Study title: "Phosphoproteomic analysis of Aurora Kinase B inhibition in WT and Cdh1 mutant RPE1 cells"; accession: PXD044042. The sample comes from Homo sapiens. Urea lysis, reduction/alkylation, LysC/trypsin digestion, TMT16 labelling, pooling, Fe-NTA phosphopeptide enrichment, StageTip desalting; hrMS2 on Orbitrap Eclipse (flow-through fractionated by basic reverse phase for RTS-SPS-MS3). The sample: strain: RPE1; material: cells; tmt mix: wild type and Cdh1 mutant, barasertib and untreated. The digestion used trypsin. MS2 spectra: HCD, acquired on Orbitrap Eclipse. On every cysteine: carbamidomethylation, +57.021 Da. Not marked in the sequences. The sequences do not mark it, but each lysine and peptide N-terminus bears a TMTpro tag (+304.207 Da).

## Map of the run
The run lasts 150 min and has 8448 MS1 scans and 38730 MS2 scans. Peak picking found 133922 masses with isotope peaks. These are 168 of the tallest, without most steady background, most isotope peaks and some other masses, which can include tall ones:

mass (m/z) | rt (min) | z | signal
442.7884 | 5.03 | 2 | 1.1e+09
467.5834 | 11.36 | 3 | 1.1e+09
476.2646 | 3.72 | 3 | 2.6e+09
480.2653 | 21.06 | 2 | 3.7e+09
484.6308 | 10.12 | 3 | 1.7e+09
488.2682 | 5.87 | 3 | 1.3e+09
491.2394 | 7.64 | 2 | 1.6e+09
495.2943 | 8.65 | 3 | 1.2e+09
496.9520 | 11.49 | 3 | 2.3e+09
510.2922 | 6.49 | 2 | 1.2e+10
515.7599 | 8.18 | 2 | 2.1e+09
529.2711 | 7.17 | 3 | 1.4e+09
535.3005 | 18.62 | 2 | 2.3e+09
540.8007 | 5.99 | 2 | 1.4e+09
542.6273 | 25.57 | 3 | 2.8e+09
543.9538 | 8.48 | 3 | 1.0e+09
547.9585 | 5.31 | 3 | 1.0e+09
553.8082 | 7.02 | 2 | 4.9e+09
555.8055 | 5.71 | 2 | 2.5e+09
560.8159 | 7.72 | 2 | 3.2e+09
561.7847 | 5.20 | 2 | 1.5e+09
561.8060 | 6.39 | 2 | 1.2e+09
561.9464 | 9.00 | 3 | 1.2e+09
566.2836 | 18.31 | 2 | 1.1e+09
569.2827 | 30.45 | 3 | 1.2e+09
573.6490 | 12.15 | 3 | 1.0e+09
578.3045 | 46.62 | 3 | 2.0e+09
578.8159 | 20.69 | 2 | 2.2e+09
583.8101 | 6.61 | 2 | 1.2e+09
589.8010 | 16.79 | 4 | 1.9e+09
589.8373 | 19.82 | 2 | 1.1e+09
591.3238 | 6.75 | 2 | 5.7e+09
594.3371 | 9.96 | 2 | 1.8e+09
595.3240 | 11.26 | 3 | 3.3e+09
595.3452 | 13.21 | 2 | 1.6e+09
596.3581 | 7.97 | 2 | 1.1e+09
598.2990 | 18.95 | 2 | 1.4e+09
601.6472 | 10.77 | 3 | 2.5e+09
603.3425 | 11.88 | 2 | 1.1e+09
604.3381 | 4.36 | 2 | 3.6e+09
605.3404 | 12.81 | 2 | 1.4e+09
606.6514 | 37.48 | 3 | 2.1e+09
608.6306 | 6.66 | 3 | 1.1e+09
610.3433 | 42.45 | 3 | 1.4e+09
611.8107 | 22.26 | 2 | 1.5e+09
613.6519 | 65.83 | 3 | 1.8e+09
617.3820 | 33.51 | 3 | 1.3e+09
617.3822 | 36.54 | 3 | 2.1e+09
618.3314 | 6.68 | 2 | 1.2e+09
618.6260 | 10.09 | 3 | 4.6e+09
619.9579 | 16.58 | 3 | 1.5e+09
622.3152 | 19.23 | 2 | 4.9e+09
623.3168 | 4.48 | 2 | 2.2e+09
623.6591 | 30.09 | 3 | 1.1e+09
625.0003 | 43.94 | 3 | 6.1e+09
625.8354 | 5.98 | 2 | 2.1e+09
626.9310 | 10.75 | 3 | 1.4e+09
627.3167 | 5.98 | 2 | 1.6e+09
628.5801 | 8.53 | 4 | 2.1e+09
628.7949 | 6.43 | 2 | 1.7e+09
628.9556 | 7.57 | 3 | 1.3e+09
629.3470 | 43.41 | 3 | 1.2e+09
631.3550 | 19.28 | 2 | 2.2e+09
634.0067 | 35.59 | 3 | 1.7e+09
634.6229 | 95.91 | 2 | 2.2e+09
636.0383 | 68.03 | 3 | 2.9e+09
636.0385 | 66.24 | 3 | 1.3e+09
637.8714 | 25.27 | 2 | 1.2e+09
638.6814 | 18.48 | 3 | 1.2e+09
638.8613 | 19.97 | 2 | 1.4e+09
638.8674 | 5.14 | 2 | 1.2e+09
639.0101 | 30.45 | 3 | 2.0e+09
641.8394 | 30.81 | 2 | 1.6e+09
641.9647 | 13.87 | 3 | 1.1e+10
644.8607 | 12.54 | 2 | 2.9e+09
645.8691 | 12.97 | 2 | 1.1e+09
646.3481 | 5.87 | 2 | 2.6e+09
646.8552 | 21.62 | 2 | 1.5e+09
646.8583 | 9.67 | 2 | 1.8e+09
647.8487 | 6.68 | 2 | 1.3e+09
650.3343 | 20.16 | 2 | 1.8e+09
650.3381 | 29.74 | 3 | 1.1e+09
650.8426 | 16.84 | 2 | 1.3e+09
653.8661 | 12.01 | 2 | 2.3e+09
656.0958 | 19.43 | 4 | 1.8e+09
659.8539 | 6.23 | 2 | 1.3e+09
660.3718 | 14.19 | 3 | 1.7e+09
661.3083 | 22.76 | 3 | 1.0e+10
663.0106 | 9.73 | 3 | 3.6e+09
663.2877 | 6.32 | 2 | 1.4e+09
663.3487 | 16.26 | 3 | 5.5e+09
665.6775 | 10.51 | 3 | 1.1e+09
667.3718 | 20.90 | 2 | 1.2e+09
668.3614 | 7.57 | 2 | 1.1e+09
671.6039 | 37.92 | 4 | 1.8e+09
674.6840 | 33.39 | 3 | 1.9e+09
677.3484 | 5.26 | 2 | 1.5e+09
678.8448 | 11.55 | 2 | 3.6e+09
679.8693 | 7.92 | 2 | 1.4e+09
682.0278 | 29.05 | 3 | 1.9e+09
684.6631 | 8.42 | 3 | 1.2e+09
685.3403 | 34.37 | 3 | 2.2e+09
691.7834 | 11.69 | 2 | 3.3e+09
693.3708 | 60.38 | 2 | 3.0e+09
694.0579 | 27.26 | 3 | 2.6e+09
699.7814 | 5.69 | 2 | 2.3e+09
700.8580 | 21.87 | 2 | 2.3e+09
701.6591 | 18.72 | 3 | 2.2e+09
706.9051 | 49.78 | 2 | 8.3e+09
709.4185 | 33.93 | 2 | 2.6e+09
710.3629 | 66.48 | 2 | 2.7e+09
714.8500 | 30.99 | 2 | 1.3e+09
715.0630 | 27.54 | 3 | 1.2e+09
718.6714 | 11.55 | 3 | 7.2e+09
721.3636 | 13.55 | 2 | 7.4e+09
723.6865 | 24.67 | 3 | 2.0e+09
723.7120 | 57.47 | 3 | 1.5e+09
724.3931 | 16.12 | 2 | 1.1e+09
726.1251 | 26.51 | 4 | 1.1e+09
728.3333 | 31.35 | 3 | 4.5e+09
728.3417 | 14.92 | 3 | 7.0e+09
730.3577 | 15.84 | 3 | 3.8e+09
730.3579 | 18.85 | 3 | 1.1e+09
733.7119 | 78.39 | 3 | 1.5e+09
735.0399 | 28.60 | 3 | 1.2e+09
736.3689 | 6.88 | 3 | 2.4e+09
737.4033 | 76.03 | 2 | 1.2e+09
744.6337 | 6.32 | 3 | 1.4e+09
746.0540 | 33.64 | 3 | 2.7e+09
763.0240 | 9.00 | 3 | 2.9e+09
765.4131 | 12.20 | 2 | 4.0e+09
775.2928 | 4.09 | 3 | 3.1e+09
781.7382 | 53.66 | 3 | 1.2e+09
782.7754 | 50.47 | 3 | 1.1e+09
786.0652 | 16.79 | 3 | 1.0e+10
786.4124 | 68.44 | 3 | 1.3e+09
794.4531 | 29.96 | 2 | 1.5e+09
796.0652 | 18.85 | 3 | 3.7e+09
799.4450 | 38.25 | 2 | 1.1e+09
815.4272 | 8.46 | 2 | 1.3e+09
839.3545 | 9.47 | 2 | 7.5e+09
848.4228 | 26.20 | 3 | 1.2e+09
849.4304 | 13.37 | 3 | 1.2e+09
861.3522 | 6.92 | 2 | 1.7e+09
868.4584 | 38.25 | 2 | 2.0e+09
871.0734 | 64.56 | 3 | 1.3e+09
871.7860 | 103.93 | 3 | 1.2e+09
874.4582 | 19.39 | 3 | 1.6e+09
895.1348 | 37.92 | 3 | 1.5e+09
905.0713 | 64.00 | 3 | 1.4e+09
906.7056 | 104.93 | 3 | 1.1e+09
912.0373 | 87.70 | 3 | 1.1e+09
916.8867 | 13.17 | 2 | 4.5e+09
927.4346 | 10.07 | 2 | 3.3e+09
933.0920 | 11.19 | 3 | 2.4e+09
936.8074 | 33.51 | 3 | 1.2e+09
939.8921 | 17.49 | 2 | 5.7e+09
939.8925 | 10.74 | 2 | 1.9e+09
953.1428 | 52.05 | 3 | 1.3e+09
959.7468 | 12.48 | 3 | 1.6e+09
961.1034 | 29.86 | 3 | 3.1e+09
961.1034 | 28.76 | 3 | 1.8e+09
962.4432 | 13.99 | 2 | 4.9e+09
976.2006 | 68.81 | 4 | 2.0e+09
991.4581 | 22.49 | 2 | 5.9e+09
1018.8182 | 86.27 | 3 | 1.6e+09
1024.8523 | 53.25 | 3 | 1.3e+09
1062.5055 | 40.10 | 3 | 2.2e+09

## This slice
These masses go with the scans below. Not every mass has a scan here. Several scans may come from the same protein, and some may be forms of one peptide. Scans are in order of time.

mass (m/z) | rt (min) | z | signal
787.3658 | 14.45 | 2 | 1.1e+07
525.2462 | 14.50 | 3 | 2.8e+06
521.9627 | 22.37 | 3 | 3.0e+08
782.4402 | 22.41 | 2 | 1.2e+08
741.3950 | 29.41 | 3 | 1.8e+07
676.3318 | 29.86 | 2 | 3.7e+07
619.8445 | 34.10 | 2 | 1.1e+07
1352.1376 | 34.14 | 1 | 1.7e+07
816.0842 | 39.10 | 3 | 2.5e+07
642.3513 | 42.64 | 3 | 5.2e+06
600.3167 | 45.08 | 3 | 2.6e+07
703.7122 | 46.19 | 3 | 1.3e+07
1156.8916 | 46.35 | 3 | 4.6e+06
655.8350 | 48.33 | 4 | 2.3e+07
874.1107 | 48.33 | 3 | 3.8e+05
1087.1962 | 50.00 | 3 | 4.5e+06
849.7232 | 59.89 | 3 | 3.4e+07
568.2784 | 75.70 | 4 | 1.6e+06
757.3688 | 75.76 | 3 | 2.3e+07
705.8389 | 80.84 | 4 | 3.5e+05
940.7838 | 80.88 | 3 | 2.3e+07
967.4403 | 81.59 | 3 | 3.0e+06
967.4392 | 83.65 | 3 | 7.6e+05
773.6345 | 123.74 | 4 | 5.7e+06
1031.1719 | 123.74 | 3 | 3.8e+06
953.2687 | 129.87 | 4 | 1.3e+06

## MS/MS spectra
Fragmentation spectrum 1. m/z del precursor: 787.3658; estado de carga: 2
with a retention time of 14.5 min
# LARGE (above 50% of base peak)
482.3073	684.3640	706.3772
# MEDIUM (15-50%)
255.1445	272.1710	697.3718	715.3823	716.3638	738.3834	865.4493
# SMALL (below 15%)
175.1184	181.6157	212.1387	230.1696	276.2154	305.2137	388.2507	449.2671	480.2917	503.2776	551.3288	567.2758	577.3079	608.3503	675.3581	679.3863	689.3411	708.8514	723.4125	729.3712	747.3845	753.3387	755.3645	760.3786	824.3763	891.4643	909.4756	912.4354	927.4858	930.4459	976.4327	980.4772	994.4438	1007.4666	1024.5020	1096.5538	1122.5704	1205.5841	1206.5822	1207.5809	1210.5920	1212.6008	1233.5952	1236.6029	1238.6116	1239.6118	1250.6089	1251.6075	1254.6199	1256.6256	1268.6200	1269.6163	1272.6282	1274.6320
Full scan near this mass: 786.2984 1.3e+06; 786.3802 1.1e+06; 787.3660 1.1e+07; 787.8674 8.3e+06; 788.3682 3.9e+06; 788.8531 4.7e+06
Proposed sequence: M[+15.9949]DGEATS[+79.9663]PLPR
Posterior probability: 0.98
Other possibilities: none close
Peaks accounted for:
175.1184,y(1)
255.1445,y(2)-NH3
272.1710,y(2)
305.2137,tag ion
482.3073,y(4)
503.2776,b(2)-CH4SO
551.3288,y(5)-H3PO4
567.2758,b(2)
689.3411,b(4)-CH4SO
723.4125,y(7)-H3PO4
753.3387,b(4)
755.3645,prec-CH4SO++
760.3786,b(5)-CH4SO
824.3763,b(5)
909.4756,y(9)-H3PO4
994.4438,b(7)-H3PO4
1024.5020,y(10)-H3PO4

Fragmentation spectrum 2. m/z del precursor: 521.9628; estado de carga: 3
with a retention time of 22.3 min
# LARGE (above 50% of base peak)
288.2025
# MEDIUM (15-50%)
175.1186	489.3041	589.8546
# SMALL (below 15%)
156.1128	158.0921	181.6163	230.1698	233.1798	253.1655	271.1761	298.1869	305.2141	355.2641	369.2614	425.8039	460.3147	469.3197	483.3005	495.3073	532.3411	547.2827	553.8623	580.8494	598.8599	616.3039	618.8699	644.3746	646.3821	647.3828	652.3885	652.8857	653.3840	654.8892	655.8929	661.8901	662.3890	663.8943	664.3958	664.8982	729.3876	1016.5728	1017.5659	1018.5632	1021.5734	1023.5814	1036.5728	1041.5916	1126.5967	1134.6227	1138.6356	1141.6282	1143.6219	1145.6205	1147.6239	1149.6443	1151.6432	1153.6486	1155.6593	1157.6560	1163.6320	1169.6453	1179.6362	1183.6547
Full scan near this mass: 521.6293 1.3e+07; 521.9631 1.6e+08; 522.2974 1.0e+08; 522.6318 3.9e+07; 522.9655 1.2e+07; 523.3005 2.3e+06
Proposed sequence: KLS[+79.9663]SGDLR
Posterior probability: 0.95
Other possibilities: none close
Peaks accounted for:
158.0921,y(1)-NH3
175.1186,y(1)
271.1761,y(2)-NH3
288.2025,y(2)
305.2141,tag ion
369.2614,b(1)++
425.8039,b(2)++
460.3147,b(3)-H3PO4++
489.3041,prec-H3PO4+++
532.3411,b(5)-H3PO4++
547.2827,y(5)
589.8546,b(6)-H3PO4++
616.3039,y(6)-H3PO4
729.3876,y(7)-H3PO4

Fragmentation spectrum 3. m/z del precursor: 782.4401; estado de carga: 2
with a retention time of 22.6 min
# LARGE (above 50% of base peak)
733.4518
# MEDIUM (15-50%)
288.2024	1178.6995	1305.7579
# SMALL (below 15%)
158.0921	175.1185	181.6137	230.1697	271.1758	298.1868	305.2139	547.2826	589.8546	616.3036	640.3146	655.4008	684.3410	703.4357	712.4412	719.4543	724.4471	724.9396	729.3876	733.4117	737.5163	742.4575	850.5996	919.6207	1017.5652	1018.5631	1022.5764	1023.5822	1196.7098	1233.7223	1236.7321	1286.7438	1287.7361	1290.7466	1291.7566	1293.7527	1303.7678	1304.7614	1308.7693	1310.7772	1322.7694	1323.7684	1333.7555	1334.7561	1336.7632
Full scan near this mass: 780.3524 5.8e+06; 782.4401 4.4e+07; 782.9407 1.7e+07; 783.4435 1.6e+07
Same neutral mass as scan 2, in a different charge state and at about the same time. Shared peaks include scan 2's y(1), y(2) and y(5).
Proposed sequence: KLS[+79.9663]SGDLR
Posterior probability: 0.98
Other possibilities: none close
Peaks accounted for:
158.0921,y(1)-NH3
175.1185,y(1)
271.1758,y(2)-NH3
288.2024,y(2)
305.2139,tag ion
547.2826,y(5)
589.8546,b(6)-H3PO4++
616.3036,y(6)-H3PO4
729.3876,y(7)-H3PO4
733.4518,prec-H3PO4++
737.5163,b(1)
850.5996,b(2)
919.6207,b(3)-H3PO4
1178.6995,b(6)-H3PO4

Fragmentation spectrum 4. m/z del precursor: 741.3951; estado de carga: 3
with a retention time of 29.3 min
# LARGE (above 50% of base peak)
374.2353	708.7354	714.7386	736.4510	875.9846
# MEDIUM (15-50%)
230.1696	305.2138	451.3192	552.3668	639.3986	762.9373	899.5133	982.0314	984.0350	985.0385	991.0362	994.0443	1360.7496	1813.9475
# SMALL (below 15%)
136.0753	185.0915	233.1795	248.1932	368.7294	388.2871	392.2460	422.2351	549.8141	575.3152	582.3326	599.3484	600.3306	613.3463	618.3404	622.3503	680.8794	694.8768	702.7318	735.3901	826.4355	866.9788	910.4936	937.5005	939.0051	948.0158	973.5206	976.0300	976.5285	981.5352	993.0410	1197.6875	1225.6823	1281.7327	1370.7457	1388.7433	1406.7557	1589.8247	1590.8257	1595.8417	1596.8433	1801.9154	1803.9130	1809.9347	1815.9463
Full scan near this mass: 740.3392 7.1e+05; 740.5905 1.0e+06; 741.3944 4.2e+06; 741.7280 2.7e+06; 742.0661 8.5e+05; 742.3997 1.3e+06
Proposed sequence: S[+79.9663]PESRPSVVYPSTK
Posterior probability: 0.70
Other possibilities: SPES[+79.9663]RPSVVYPSTK, 0.30
These differ only in where the modification sits.
Fragments explained for the first candidate:
136.0753,imm Y
305.2138,tag ion
368.7294,y(4)++
422.2351,b(5)-H3PO4++
451.3192,y(1)
552.3668,y(2)
600.3306,b(3)-H3PO4
613.3463,b(9)-H3PO4++
639.3986,y(3)
694.8768,b(10)-H3PO4++
708.7354,prec-H3PO4+++
735.3901,prec-H2O+++
736.4510,y(4)
762.9373,y(11)++
866.9788,y(13)-H2O++
875.9846,y(13)++
899.5133,y(5)
1225.6823,b(9)-H3PO4
1281.7327,y(9)
1388.7433,b(10)-H3PO4

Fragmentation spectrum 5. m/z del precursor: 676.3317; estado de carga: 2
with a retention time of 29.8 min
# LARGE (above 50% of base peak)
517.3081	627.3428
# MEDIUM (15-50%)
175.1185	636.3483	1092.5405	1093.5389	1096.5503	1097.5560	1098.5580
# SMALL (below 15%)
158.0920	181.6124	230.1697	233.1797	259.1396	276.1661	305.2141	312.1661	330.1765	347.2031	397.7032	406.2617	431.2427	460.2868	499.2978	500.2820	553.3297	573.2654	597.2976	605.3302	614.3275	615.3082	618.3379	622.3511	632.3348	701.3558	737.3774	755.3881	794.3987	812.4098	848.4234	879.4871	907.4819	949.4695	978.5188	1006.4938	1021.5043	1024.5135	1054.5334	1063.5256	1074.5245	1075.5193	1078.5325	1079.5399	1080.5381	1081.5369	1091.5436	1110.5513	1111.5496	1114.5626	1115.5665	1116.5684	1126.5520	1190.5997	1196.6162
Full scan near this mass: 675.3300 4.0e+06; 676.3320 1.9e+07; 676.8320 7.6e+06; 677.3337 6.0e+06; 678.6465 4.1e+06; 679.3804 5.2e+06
Proposed sequence: TFS[+79.9663]DGLATR
Posterior probability: 0.99
Other possibilities: none close
Peaks accounted for:
158.0920,y(1)-NH3
175.1185,y(1)
259.1396,y(2)-NH3
276.1661,y(2)
305.2141,tag ion
330.1765,y(3)-NH3
347.2031,y(3)
406.2617,b(1)
460.2868,y(4)
499.2978,y(5)-H2O
500.2820,y(5)-NH3
517.3081,y(5)
553.3297,b(2)
614.3275,y(6)-H2O
615.3082,y(6)-NH3
622.3511,b(3)-H3PO4
627.3428,prec-H3PO4++
632.3348,y(6)
701.3558,y(7)-H3PO4
737.3774,b(4)-H3PO4
794.3987,b(5)-H3PO4
848.4234,y(8)-H3PO4
907.4819,b(6)-H3PO4
978.5188,b(7)-H3PO4

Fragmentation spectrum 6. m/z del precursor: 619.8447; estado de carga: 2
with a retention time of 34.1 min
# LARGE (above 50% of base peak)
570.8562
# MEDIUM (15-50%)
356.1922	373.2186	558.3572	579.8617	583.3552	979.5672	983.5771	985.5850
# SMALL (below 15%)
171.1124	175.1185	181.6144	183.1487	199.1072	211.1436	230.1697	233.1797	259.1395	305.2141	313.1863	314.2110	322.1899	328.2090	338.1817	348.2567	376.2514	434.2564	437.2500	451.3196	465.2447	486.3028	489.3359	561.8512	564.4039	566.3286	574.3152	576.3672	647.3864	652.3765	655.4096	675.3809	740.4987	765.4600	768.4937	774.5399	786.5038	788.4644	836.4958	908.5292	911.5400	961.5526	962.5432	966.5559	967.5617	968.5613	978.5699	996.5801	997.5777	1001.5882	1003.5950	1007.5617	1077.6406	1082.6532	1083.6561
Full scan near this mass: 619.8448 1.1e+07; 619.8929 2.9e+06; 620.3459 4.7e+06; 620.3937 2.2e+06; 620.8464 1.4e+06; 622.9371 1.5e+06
Proposed sequence: ALS[+79.9663]PLPTR
Posterior probability: 0.99
Other possibilities: none close
Peaks accounted for:
171.1124,internal PT-CO
175.1185,y(1)
183.1487,internal PL-CO
199.1072,internal PT
211.1436,internal PL
259.1395,y(2)-NH3
305.2141,tag ion
348.2567,a(1)
356.1922,y(3)-NH3
373.2186,y(3)
376.2514,b(1)
486.3028,y(4)
489.3359,b(2)
558.3572,b(3)-H3PO4
566.3286,y(5)-NH3
570.8562,prec-H3PO4++
583.3552,y(5)
652.3765,y(6)-H3PO4
655.4096,b(4)-H3PO4
765.4600,y(7)-H3PO4
768.4937,b(5)-H3PO4

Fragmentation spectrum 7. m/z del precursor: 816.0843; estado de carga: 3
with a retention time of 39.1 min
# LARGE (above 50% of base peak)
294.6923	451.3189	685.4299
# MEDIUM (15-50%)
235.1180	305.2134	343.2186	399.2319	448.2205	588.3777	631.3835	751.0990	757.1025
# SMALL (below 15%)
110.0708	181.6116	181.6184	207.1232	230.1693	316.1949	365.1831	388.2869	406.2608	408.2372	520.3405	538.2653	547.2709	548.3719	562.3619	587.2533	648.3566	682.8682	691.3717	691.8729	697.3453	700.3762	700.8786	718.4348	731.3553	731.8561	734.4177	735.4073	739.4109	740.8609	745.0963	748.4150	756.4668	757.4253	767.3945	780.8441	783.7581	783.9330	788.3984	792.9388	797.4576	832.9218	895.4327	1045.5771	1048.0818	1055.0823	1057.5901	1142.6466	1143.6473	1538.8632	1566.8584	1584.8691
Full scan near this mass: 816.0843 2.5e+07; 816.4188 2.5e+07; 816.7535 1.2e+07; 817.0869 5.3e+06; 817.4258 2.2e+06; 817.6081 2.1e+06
Proposed sequence: TRS[+79.9663]PS[+79.9663]PTLGESLAPHK
Posterior probability: 0.95
Other possibilities: none close
Peaks accounted for:
110.0708,imm H
207.1232,internal PH-CO
235.1180,internal PH
294.6923,y(2)++
305.2134,tag ion
316.1949,b(3)-H3PO4++
343.2186,y(3)++
365.1831,b(3)++
406.2608,b(1)
448.2205,b(5)-H3PO4++
451.3189,y(1)
547.2709,b(7)-H3PO4++
562.3619,b(2)
587.2533,b(7)-H2O++
588.3777,y(2)
631.3835,b(3)-H3PO4
685.4299,y(3)
756.4668,y(4)
895.4327,b(5)-H3PO4
1142.6466,y(8)
1143.6473,y(8) isotope

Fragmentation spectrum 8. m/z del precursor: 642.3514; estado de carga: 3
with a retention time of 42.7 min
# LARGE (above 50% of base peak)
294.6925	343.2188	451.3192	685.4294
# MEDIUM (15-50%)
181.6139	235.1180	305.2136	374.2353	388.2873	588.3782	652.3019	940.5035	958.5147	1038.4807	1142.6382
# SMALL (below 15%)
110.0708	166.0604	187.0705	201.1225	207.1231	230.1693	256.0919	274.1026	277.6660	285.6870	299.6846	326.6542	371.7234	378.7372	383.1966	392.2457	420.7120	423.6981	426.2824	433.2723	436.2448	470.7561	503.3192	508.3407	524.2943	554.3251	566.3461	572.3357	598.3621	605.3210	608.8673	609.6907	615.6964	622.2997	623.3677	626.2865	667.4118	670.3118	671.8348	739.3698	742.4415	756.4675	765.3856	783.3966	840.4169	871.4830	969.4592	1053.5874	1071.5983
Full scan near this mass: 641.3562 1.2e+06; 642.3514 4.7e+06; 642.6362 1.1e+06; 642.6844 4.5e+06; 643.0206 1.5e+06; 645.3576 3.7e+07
Against scan 7, this peptide measures about 521.20 Da lighter. The peaks in common include scan 7's y(1), y(2), y(2)++, y(3), y(3)++, y(4) and y(8).
Proposed sequence: S[+79.9663]PTLGESLAPHK
Posterior probability: 0.99
Other possibilities: none close
Peaks accounted for:
110.0708,imm H
187.0705,internal GE
201.1225,internal SL
207.1231,internal PH-CO
235.1180,internal PH
256.0919,internal GES-H2O
274.1026,internal GES
294.6925,y(2)++
305.2136,tag ion
343.2188,y(3)++
378.7372,y(4)++
451.3192,y(1)
572.3357,b(3)-H3PO4
588.3782,y(2)
609.6907,prec-H3PO4+++
652.3019,b(3)-H2O
670.3118,b(3)
685.4294,y(3)
742.4415,b(5)-H3PO4
756.4675,y(4)
765.3856,b(4)-H2O
783.3966,b(4)
840.4169,b(5)
871.4830,b(6)-H3PO4
958.5147,b(7)-H3PO4
969.4592,b(6)
1038.4807,b(7)-H2O
1071.5983,b(8)-H3PO4
1142.6382,y(8)

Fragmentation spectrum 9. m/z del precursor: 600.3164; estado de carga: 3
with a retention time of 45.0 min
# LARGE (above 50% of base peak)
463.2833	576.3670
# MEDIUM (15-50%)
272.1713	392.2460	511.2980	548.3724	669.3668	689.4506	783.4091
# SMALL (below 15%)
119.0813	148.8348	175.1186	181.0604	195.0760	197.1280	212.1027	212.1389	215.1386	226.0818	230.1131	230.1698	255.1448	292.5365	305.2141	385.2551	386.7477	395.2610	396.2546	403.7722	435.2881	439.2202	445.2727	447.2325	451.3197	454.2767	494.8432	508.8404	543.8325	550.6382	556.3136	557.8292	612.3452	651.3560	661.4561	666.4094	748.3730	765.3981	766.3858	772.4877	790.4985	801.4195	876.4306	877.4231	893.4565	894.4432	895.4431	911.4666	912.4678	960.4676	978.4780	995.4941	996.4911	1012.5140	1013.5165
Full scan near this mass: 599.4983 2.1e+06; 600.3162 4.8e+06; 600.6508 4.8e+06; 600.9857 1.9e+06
Proposed sequence: SALLTQNGTGS[+79.9663]LPR
Posterior probability: 0.98
Other possibilities: none close
Peaks accounted for:
175.1186,y(1)
197.1280,internal LT-H2O
212.1027,internal TQ-H2O
215.1386,internal LT
230.1131,internal TQ
255.1448,y(2)-NH3
272.1713,y(2)
305.2141,tag ion
385.2551,y(3)
392.2460,b(1)
435.2881,a(2)
445.2727,b(2)-H2O
454.2767,y(4)-H3PO4
463.2833,b(2)
511.2980,y(5)-H3PO4
548.3724,a(3)
576.3670,b(3)
612.3452,y(6)-H3PO4
661.4561,a(4)
669.3668,y(7)-H3PO4
689.4506,b(4)
772.4877,b(5)-H2O
783.4091,y(8)-H3PO4
790.4985,b(5)
911.4666,y(9)-H3PO4
1012.5140,y(10)-H3PO4

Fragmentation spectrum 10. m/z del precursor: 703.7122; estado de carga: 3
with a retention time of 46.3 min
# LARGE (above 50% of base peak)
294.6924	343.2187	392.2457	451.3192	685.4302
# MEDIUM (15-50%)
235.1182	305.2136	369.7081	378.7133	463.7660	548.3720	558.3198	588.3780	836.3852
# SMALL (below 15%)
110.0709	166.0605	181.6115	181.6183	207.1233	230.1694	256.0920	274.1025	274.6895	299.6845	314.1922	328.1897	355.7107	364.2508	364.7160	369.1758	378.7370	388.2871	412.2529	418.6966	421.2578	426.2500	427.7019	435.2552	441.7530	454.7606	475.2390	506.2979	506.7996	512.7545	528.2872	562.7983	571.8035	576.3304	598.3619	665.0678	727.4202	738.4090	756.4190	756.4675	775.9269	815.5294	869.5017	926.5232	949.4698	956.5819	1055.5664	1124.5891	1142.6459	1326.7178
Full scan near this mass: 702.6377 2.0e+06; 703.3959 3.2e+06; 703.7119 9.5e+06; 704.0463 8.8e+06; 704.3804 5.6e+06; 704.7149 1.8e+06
Compared with scan 8, this peptide measures about 184.08 Da heavier. Shared peaks include scan 8's y(1), y(2), y(2)++, y(3), y(3)++, y(4), y(4)++ and y(8).
Proposed sequence: SPS[+79.9663]PTLGESLAPHK
Posterior probability: 0.95
Other possibilities: none close
Peaks accounted for:
110.0709,imm H
207.1233,internal PH-CO
235.1182,internal PH
256.0920,internal GES-H2O
274.1025,internal GES
294.6924,y(2)++
305.2136,tag ion
343.2187,y(3)++
364.2508,a(1)
378.7370,y(4)++
392.2457,b(1)
451.3192,y(1)
558.3198,b(3)-H3PO4
588.3780,y(2)
685.4302,y(3)
727.4202,y(11)++
756.4190,b(5)-H3PO4
756.4675,y(4)
836.3852,b(5)-H2O
869.5017,b(6)-H3PO4
926.5232,b(7)-H3PO4
949.4698,b(6)-H2O
956.5819,y(6)
1055.5664,b(8)-H3PO4
1142.6459,y(8)
1326.7178,b(11)-H3PO4

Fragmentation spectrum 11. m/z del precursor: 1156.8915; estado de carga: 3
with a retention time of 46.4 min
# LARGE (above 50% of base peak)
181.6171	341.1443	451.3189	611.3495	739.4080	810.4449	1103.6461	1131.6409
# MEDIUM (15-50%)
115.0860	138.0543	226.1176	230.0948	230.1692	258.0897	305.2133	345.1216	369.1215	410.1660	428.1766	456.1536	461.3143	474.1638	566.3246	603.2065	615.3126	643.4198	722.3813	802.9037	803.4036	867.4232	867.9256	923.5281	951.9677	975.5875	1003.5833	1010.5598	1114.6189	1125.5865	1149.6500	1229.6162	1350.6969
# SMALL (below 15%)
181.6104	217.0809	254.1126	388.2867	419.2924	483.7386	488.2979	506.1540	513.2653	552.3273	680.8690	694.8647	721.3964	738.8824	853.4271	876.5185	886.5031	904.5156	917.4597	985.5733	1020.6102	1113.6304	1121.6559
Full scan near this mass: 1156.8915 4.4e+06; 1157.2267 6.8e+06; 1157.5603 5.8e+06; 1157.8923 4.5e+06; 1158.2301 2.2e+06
Proposed sequence: RISSS[+79.9663]SVQPCSEEVSTPQDSLAQCK
Posterior probability: 0.30
Other possibilities: RIS[+79.9663]SSSVQPCSEEVSTPQDSLAQCK, 0.30; RISSSS[+79.9663]VQPCSEEVSTPQDSLAQCK, 0.25; RISS[+79.9663]SSVQPCSEEVSTPQDSLAQCK, 0.15
These differ only in where the modification sits.
Fragments explained for the first candidate:
217.0809,internal SE
226.1176,internal QP
230.0948,internal PC-CO
258.0897,internal PC
305.2133,tag ion
341.1443,internal PQD
345.1216,internal PCS
428.1766,internal PQDS
451.3189,y(1)
461.3143,b(1)
474.1638,internal PCSE
506.1540,internal CSEE
566.3246,b(8)-H3PO4++
603.2065,internal PCSEE
611.3495,y(2)
615.3126,b(8)++
643.4198,b(3)-H2O
694.8647,b(10)-H3PO4++
721.3964,y(3)-H2O
722.3813,y(3)-NH3
739.4080,y(3)
802.9037,b(12)-H3PO4++
803.4036,b(12)-H3PO4++ isotope
810.4449,y(4)
867.4232,b(13)-H3PO4++
867.9256,b(13)-H3PO4++ isotope
904.5156,b(6)-H3PO4
923.5281,y(5)
1003.5833,b(7)-H3PO4
1010.5598,y(6)
1125.5865,y(7)
1131.6409,b(8)-H3PO4
1229.6162,b(8)
1350.6969,y(9)

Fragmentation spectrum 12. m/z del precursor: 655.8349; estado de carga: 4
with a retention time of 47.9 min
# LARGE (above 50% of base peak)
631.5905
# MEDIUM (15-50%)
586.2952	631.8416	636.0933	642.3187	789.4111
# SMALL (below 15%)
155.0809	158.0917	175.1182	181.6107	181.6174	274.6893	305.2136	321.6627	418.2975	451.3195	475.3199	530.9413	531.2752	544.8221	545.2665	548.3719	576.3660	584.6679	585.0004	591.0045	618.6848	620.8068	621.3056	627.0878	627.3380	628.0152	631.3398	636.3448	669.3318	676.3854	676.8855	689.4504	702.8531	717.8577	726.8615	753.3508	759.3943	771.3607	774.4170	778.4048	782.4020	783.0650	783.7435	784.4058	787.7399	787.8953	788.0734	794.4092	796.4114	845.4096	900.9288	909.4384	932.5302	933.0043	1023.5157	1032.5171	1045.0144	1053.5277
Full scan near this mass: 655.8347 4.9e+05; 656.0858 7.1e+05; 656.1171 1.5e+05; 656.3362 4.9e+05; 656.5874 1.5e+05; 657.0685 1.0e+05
Proposed sequence: IGTLQDRPPS[+79.9663]PFREPPGSER
Posterior probability: 0.99
Other possibilities: none close
Peaks accounted for:
158.0917,y(1)-NH3
175.1182,y(1)
305.2136,tag ion
321.6627,y(6)++
418.2975,b(1)
475.3199,b(2)
544.8221,b(7)++
545.2665,y(5)
548.3719,a(3)
576.3660,b(3)
586.2952,y(10)++
620.8068,y(11)-H3PO4++
621.3056,y(11)-H3PO4++ isotope
631.3398,prec-H3PO4++++
642.3187,y(6)
669.3318,y(12)-H3PO4++
676.3854,b(10)-H3PO4++
676.8855,b(10)-H3PO4++ isotope
689.4504,b(4)
717.8577,y(13)-H3PO4++
753.3508,y(7)-H2O
771.3607,y(7)
932.5302,b(6)

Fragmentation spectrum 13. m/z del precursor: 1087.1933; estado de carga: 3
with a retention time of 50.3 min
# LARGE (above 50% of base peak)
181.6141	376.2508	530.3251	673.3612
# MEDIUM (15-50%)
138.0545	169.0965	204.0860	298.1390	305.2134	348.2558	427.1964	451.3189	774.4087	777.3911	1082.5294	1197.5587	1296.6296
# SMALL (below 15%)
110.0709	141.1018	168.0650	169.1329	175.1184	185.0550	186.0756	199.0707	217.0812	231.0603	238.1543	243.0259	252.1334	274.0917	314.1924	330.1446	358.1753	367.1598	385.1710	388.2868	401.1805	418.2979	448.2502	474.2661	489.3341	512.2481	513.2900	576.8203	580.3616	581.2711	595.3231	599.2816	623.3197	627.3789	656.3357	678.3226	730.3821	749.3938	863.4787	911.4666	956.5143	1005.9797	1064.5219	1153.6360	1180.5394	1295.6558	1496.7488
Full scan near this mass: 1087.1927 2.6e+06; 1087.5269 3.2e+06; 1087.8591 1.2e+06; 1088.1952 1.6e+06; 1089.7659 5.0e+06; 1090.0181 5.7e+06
Proposed sequence: APGPPYS[+79.9663]PVPAESESLVN[+0.9840]GNHTPQTATR
Posterior probability: 0.90
Other possibilities: none close
Peaks accounted for:
110.0709,imm H
141.1018,internal PA-CO
169.0965,internal PA
175.1184,y(1)
199.0707,internal ES-H2O
217.0812,internal ES
252.1334,internal PGP
298.1390,internal PAE
305.2134,tag ion
348.2558,a(1)
358.1753,internal PPY
376.2508,b(1)
385.1710,internal PAES
448.2502,y(4)
512.2481,internal PGPPY
530.3251,b(3)
599.2816,y(11)++
627.3789,b(4)
656.3357,y(6)-NH3
673.3612,y(6)
774.4087,y(7)
911.4666,y(8)
956.5143,b(7)-H3PO4
1064.5219,y(10)-H2O
1082.5294,y(10)
1180.5394,y(11)-NH3
1197.5587,y(11)
1296.6296,y(12)
1496.7488,y(14)

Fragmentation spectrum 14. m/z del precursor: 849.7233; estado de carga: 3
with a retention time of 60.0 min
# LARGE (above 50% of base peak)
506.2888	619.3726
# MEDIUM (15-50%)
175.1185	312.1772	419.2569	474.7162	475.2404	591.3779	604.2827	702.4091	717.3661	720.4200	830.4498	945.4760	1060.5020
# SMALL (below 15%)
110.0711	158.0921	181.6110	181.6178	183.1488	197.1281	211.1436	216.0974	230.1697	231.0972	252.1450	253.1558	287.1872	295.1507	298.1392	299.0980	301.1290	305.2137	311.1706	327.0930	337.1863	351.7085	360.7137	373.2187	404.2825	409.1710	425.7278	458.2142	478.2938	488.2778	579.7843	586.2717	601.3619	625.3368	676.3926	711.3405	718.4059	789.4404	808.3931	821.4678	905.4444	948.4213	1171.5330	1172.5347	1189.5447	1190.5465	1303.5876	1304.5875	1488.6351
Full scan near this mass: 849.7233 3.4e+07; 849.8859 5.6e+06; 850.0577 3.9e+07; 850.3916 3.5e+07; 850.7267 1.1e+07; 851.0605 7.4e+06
Proposed sequence: NSITEIS[+79.9663]DNEDDLLEYHR
Posterior probability: 0.95
Other possibilities: none close
Peaks accounted for:
110.0711,imm H
158.0921,y(1)-NH3
175.1185,y(1)
231.0972,internal TE
295.1507,y(2)-NH3
301.1290,internal YH
305.2137,tag ion
312.1772,y(2)
419.2569,b(1)
458.2142,y(3)-NH3
475.2404,y(3)
478.2938,a(2)
488.2778,b(2)-H2O
506.2888,b(2)
586.2717,y(4)-H2O
591.3779,a(3)
601.3619,b(3)-H2O
604.2827,y(4)
619.3726,b(3)
702.4091,b(4)-H2O
717.3661,y(5)
720.4200,b(4)
830.4498,y(6)
945.4760,y(7)
1060.5020,y(8)
1171.5330,y(9)-H2O
1189.5447,y(9)
1190.5465,y(9) isotope
1303.5876,y(10)
1304.5875,y(10) isotope

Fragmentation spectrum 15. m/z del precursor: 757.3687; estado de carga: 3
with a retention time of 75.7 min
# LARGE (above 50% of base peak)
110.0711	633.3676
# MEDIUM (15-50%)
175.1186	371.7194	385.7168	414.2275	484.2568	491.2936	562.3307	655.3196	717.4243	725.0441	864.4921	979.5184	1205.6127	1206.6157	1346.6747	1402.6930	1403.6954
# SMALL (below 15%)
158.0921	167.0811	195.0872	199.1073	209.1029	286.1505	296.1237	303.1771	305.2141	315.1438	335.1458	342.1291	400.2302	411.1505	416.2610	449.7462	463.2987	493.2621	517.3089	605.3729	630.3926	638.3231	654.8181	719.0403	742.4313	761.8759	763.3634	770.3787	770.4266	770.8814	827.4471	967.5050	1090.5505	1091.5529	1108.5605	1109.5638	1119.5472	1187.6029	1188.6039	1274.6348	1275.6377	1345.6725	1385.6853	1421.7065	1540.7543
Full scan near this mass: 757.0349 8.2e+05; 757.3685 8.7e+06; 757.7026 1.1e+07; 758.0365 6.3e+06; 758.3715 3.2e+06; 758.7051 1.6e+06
Proposed sequence: WAAHGAS[+79.9663]PEDFSLTLGAR
Posterior probability: 0.99
Other possibilities: none close
Peaks accounted for:
110.0711,imm H
158.0921,y(1)-NH3
175.1186,y(1)
195.0872,internal HG
209.1029,internal AH
286.1505,y(3)-NH3
303.1771,y(3)
305.2141,tag ion
342.1291,internal PED
385.7168,b(4)++
414.2275,b(5)++
416.2610,y(4)
449.7462,b(6)++
463.2987,a(1)
484.2568,b(7)-H3PO4++
491.2936,b(1)
517.3089,y(5)
562.3307,b(2)
605.3729,a(3)
630.3926,y(6)
633.3676,b(3)
654.8181,b(10)-H3PO4++
655.3196,b(10)-H3PO4++ isotope
717.4243,y(7)
742.4313,a(4)
770.3787,y(15)-H3PO4++
770.4266,b(4)
827.4471,b(5)
864.4921,y(8)
967.5050,b(7)-H3PO4
979.5184,y(9)
1090.5505,y(10)-H2O
1091.5529,y(10)-H2O isotope
1108.5605,y(10)
1109.5638,y(10) isotope
1187.6029,y(11)-H2O
1188.6039,y(11)-H2O isotope
1205.6127,y(11)
1206.6157,y(11) isotope
1274.6348,y(12)-H3PO4
1275.6377,y(12)-H3PO4 isotope
1345.6725,y(13)-H3PO4
1402.6930,y(14)-H3PO4

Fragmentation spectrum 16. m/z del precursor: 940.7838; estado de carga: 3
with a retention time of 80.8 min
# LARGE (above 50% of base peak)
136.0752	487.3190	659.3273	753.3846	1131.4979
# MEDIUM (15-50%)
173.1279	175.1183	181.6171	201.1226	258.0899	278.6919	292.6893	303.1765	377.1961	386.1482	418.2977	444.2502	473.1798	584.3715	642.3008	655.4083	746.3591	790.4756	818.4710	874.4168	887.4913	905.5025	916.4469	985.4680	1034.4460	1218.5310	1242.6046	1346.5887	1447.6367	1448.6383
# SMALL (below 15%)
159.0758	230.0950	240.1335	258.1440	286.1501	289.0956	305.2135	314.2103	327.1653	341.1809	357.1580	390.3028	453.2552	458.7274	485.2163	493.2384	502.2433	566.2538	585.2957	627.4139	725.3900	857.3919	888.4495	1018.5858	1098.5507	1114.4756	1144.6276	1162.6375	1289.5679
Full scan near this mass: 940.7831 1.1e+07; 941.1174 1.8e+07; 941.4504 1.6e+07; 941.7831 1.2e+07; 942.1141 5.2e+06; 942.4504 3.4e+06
Proposed sequence: LS[+79.9663]PAYSLGSLTGASPCQSPCVQR
Posterior probability: 0.99
Other possibilities: none close
Peaks accounted for:
136.0752,imm Y
159.0758,internal TG
173.1279,internal SL-CO
175.1183,y(1)
201.1226,internal SL
230.0950,internal PC-CO
240.1335,internal SLG-H2O
258.0899,internal PC
258.1440,internal SLG
286.1501,y(2)-NH3
289.0956,internal CQ
303.1765,y(2)
305.2135,tag ion
357.1580,internal PCV
386.1482,internal PCQ
390.3028,a(1)
418.2977,b(1)
473.1798,internal SPCQ
485.2163,internal PCVQ
487.3190,b(2)-H3PO4
566.2538,y(9)++
584.3715,b(3)-H3PO4
585.2957,b(2)
642.3008,y(5)-NH3
655.4083,b(4)-H3PO4
659.3273,y(5)
725.3900,a(4)
746.3591,y(6)
753.3846,b(4)
818.4710,b(5)-H3PO4
857.3919,y(7)-NH3
874.4168,y(7)
888.4495,a(5)
905.5025,b(6)-H3PO4
916.4469,b(5)
985.4680,b(6)-H2O
1018.5858,b(7)-H3PO4
1034.4460,y(8)
1098.5507,b(7)-H2O
1114.4756,y(9)-NH3
1131.4979,y(9)
1162.6375,b(9)-H3PO4
1218.5310,y(10)
1242.6046,b(9)-H2O
1289.5679,y(11)
1346.5887,y(12)
1447.6367,y(13)
1448.6383,y(13) isotope

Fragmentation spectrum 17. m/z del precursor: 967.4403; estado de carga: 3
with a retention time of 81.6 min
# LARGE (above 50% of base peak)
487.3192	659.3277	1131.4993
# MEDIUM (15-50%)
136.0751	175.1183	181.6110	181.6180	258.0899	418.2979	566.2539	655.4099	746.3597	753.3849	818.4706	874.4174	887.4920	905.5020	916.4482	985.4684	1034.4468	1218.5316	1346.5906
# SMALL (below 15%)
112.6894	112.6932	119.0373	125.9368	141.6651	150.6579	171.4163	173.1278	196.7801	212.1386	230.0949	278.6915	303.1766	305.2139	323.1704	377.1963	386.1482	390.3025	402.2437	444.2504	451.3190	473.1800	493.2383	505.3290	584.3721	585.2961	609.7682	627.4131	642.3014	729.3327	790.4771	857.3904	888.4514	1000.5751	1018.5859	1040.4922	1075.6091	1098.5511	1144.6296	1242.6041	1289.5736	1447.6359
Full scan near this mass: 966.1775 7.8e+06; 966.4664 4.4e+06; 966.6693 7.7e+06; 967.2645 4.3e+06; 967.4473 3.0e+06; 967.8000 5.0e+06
Against scan 16, the neutral mass is about 79.97 Da heavier. The peaks in common include that scan's y(7), y(8), y(9), y(9)++, y(10), y(11), y(12) and y(13).
Proposed sequence: LS[+79.9663]PAYSLGS[+79.9663]LTGASPCQSPCVQR
Posterior probability: 0.95
Other possibilities: none close
Peaks accounted for:
136.0751,imm Y
175.1183,y(1)
230.0949,internal PC-CO
258.0899,internal PC
303.1766,y(2)
305.2139,tag ion
386.1482,internal PCQ
390.3025,a(1)
402.2437,y(3)
418.2979,b(1)
473.1800,internal SPCQ
487.3192,b(2)-H3PO4
566.2539,y(9)++
584.3721,b(3)-H3PO4
585.2961,b(2)
609.7682,y(10)++
642.3014,y(5)-NH3
655.4099,b(4)-H3PO4
659.3277,y(5)
729.3327,y(6)-NH3
746.3597,y(6)
753.3849,b(4)
818.4706,b(5)-H3PO4
857.3904,y(7)-NH3
874.4174,y(7)
888.4514,a(5)
905.5020,b(6)-H3PO4
916.4482,b(5)
985.4684,b(6)-H2O
1018.5859,b(7)-H3PO4
1034.4468,y(8)
1075.6091,b(8)-H3PO4
1098.5511,b(7)-H2O
1131.4993,y(9)
1218.5316,y(10)
1242.6041,b(9)-H3PO4
1289.5736,y(11)
1346.5906,y(12)
1447.6359,y(13)

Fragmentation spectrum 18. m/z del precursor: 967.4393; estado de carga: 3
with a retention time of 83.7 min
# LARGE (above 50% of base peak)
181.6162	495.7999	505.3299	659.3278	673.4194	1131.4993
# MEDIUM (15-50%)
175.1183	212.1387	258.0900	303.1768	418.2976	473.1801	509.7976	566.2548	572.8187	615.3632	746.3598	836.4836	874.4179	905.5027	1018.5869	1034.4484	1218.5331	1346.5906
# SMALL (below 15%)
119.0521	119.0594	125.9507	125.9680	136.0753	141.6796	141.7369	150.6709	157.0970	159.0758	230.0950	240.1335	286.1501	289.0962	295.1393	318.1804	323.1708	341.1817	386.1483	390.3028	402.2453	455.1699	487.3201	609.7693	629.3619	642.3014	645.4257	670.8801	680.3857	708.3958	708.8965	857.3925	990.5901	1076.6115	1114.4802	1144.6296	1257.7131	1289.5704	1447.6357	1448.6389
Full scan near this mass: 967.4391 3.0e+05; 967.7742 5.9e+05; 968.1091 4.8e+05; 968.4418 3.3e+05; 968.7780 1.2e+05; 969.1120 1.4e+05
The same precursor as scan 17, but 2 min later. A modification may sit on another residue here, which would move the fragments between the two sites. The peaks in common include that scan's y(8), y(9), y(9)++, y(10), y(10)++, y(11), y(12) and y(13).
Proposed sequence: LSPAYS[+79.9663]LGS[+79.9663]LTGASPCQSPCVQR
Posterior probability: 0.90
Other possibilities: LSPAYS[+79.9663]LGSLT[+79.9663]GASPCQSPCVQR, 0.05
These differ only in where the modification sits.
Fragments explained for the first candidate:
136.0753,imm Y
159.0758,internal TG
175.1183,y(1)
230.0950,internal PC-CO
258.0900,internal PC
286.1501,y(2)-NH3
289.0962,internal CQ
303.1768,y(2)
386.1483,internal PCQ
390.3028,a(1)
402.2453,y(3)
418.2976,b(1)
473.1801,internal SPCQ
487.3201,b(2)-H2O
505.3299,b(2)
566.2548,y(9)++
609.7693,y(10)++
642.3014,y(5)-NH3
645.4257,a(4)
659.3278,y(5)
673.4194,b(4)
746.3598,y(6)
836.4836,b(5)
857.3925,y(7)-NH3
874.4179,y(7)
905.5027,b(6)-H3PO4
1018.5869,b(7)-H3PO4
1034.4484,y(8)
1114.4802,y(9)-NH3
1131.4993,y(9)
1218.5331,y(10)
1289.5704,y(11)
1346.5906,y(12)
1447.6357,y(13)
1448.6389,y(13) isotope

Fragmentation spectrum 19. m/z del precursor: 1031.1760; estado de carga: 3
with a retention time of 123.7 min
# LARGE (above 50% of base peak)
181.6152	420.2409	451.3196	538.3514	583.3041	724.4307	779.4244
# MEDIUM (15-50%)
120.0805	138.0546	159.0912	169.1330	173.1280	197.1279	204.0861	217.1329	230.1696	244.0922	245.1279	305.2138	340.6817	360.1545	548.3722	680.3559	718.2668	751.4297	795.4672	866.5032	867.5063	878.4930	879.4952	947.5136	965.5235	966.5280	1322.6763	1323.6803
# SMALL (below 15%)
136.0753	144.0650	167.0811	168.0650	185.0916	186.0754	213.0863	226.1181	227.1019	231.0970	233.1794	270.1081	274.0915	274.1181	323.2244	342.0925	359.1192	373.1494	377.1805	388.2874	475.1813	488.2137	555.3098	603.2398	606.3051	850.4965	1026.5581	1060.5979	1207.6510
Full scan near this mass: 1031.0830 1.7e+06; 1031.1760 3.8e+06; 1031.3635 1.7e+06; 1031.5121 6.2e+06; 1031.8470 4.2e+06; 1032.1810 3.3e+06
Proposed sequence: DYPVVSIEDPFDQDDWAAWSK
Posterior probability: 0.99
Other possibilities: none close
Peaks accounted for:
120.0805,imm F
136.0753,imm Y
159.0912,imm W
169.1330,internal PV-CO
185.0916,internal DP-CO
197.1279,internal PV
213.0863,internal DP
217.1329,internal PF-CO
244.0922,internal DQ
245.1279,internal PF
274.1181,internal WS
305.2138,tag ion
359.1192,internal DQD
360.1545,internal DPF
373.1494,internal DWA
420.2409,b(1)
451.3196,y(1)
475.1813,internal DPFD
488.2137,internal PFDQ
538.3514,y(2)
555.3098,a(2)
583.3041,b(2)
603.2398,internal PFDQD
680.3559,b(3)
718.2668,internal PFDQDD
724.4307,y(3)
751.4297,a(4)
779.4244,b(4)
795.4672,y(4)
850.4965,a(5)
866.5032,y(5)
867.5063,y(5) isotope
878.4930,b(5)
879.4952,b(5) isotope
947.5136,b(6)-H2O
965.5235,b(6)
966.5280,b(6) isotope
1060.5979,b(7)-H2O
1207.6510,b(8)
1322.6763,b(9)
1323.6803,b(9) isotope

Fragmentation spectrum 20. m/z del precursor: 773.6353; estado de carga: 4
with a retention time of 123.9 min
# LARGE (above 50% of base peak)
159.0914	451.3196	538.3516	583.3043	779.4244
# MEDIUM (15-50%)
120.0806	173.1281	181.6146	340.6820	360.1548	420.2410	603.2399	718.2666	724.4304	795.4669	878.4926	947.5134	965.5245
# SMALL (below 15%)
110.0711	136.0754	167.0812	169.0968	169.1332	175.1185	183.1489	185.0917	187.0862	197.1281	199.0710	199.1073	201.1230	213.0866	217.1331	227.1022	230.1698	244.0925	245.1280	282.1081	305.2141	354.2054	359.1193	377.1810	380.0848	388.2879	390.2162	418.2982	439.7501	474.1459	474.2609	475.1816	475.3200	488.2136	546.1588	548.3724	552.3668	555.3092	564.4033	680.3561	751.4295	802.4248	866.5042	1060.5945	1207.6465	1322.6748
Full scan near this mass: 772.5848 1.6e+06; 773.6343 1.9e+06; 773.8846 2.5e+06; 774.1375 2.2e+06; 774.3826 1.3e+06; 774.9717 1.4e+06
The same neutral mass as scan 19, at another charge and at about the same time. The peaks in common include scan 19's b(6), b(8), b(9), y(1), y(2), y(3), y(4) and y(5).
Proposed sequence: DYPVVSIEDPFDQDDWAAWSK
Posterior probability: 0.99
Other possibilities: none close
Peaks accounted for:
120.0806,imm F
136.0754,imm Y
159.0914,imm W
169.1332,internal PV-CO
173.1281,internal SI-CO
185.0917,internal DP-CO
197.1281,internal PV
201.1230,internal SI
213.0866,internal DP
217.1331,internal PF-CO
244.0925,internal DQ
245.1280,internal PF
305.2141,tag ion
354.2054,y(3)-NH3++
359.1193,internal DQD
360.1548,internal DPF
420.2410,b(1)
451.3196,y(1)
474.1459,internal DQDD
475.1816,internal DPFD
488.2136,internal PFDQ
538.3516,y(2)
555.3092,a(2)
583.3043,b(2)
603.2399,internal PFDQD
680.3561,b(3)
718.2666,internal PFDQDD
724.4304,y(3)
751.4295,a(4)
779.4244,b(4)
795.4669,y(4)
866.5042,y(5)
878.4926,b(5)
947.5134,b(6)-H2O
965.5245,b(6)
1060.5945,b(7)-H2O
1207.6465,b(8)
1322.6748,b(9)

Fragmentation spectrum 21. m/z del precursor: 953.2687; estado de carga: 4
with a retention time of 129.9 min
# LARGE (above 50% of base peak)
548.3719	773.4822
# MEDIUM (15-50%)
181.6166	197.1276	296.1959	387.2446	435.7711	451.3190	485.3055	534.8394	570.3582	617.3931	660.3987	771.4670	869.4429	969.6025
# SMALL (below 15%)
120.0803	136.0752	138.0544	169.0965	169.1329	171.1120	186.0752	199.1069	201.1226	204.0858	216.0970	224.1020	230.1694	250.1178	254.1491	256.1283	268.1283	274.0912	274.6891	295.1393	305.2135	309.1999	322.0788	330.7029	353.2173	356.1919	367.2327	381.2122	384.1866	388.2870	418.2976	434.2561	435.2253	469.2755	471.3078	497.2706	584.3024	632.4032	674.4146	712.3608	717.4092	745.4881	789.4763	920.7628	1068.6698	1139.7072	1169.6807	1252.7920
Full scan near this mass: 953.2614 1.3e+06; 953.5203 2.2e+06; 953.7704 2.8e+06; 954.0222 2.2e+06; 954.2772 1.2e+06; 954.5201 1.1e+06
Proposed sequence: LGGQLPVVAISLSEYPASGALSQPTSIPGS[+79.9663]PK
Posterior probability: 0.90
Other possibilities: none close
Peaks accounted for:
136.0752,imm Y
169.0965,internal PA
169.1329,internal PV-CO
171.1120,internal VA
197.1276,internal PV
199.1069,internal PT
201.1226,internal IS
216.0970,internal SQ
256.1283,internal PAS
274.6891,y(2)++
296.1959,internal PVV
305.2135,tag ion
309.1999,y(3)-H3PO4++
322.0788,internal PGS[+79.9663]
356.1919,internal GGQL
367.2327,internal PVVA
384.1866,internal PASGA
418.2976,b(1)
435.2253,y(5)++
451.3190,y(1)
497.2706,internal PASGAL
548.3719,y(2)
617.3931,y(3)-H3PO4
632.4032,a(4)
660.3987,b(4)
674.4146,y(4)-H3PO4
745.4881,a(5)
771.4670,y(5)-H3PO4
773.4822,b(5)
869.4429,y(5)
969.6025,b(7)
1068.6698,b(8)
1139.7072,b(9)
1169.6807,y(9)-H3PO4
1252.7920,b(10)

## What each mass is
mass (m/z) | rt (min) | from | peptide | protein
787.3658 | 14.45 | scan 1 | M[+15.9949]DGEATS[+79.9663]PLPR | PHLDB1
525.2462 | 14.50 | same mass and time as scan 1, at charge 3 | M[+15.9949]DGEATS[+79.9663]PLPR | PHLDB1
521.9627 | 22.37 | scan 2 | KLS[+79.9663]SGDLR | PHLDB1
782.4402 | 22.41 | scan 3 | KLS[+79.9663]SGDLR | PHLDB1
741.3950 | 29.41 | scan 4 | S[+79.9663]PESRPSVVYPSTK (site uncertain) | HELZ
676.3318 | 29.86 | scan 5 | TFS[+79.9663]DGLATR | PHLDB1
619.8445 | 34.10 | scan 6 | ALS[+79.9663]PLPTR | PHLDB1
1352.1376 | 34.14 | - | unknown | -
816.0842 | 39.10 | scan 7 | TRS[+79.9663]PS[+79.9663]PTLGESLAPHK | PHLDB1
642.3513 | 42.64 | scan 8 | S[+79.9663]PTLGESLAPHK | PHLDB1
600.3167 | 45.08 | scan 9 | SALLTQNGTGS[+79.9663]LPR | PHLDB1
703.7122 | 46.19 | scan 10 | SPS[+79.9663]PTLGESLAPHK | PHLDB1
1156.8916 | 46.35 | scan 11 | RISSS[+79.9663]SVQPCSEEVSTPQDSLAQCK (site uncertain) | HELZ
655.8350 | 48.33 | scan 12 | IGTLQDRPPS[+79.9663]PFREPPGSER | PHLDB1
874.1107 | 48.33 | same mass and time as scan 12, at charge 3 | IGTLQDRPPS[+79.9663]PFREPPGSER | PHLDB1
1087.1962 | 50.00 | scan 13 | APGPPYS[+79.9663]PVPAESESLVN[+0.9840]GNHTPQTATR | PHLDB1
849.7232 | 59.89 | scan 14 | NSITEIS[+79.9663]DNEDDLLEYHR | PHLDB1
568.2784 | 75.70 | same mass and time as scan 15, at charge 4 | WAAHGAS[+79.9663]PEDFSLTLGAR | PHLDB1
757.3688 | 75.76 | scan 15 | WAAHGAS[+79.9663]PEDFSLTLGAR | PHLDB1
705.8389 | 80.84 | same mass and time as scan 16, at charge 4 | LS[+79.9663]PAYSLGSLTGASPCQSPCVQR | PHLDB1
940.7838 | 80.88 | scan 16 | LS[+79.9663]PAYSLGSLTGASPCQSPCVQR | PHLDB1
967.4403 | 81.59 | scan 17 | LS[+79.9663]PAYSLGS[+79.9663]LTGASPCQSPCVQR | PHLDB1
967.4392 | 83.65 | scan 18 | LSPAYS[+79.9663]LGS[+79.9663]LTGASPCQSPCVQR (site uncertain) | PHLDB1
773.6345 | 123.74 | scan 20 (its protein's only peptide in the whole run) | DYPVVSIEDPFDQDDWAAWSK | ENO2 (rests on one peptide)
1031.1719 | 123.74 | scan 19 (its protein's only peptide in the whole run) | DYPVVSIEDPFDQDDWAAWSK | ENO2 (rests on one peptide)
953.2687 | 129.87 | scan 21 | LGGQLPVVAISLSEYPASGALSQPTSIPGS[+79.9663]PK | PHLDB1

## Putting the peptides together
- Scans 1, 2, 3, 5, 6, 7, 8, 9, 10, 12, 13, 14, 15, 16, 17, 18 and 21: 14 peptides of Pleckstrin homology-like domain family B member 1 (PHLDB1, Q86UU1). These scans cover residues 151-178, 352-383, 395-414, 428-436, 468-475, 495-512, 516-531, 538-568, 577-594, 965-975 and 1007-1020 of its 1377 residues.
- Scans 4 and 11: 2 peptides of Probable helicase with zinc finger domain (HELZ, P42694). These scans cover residues 1317-1330 and 1761-1785 of its 1942 residues.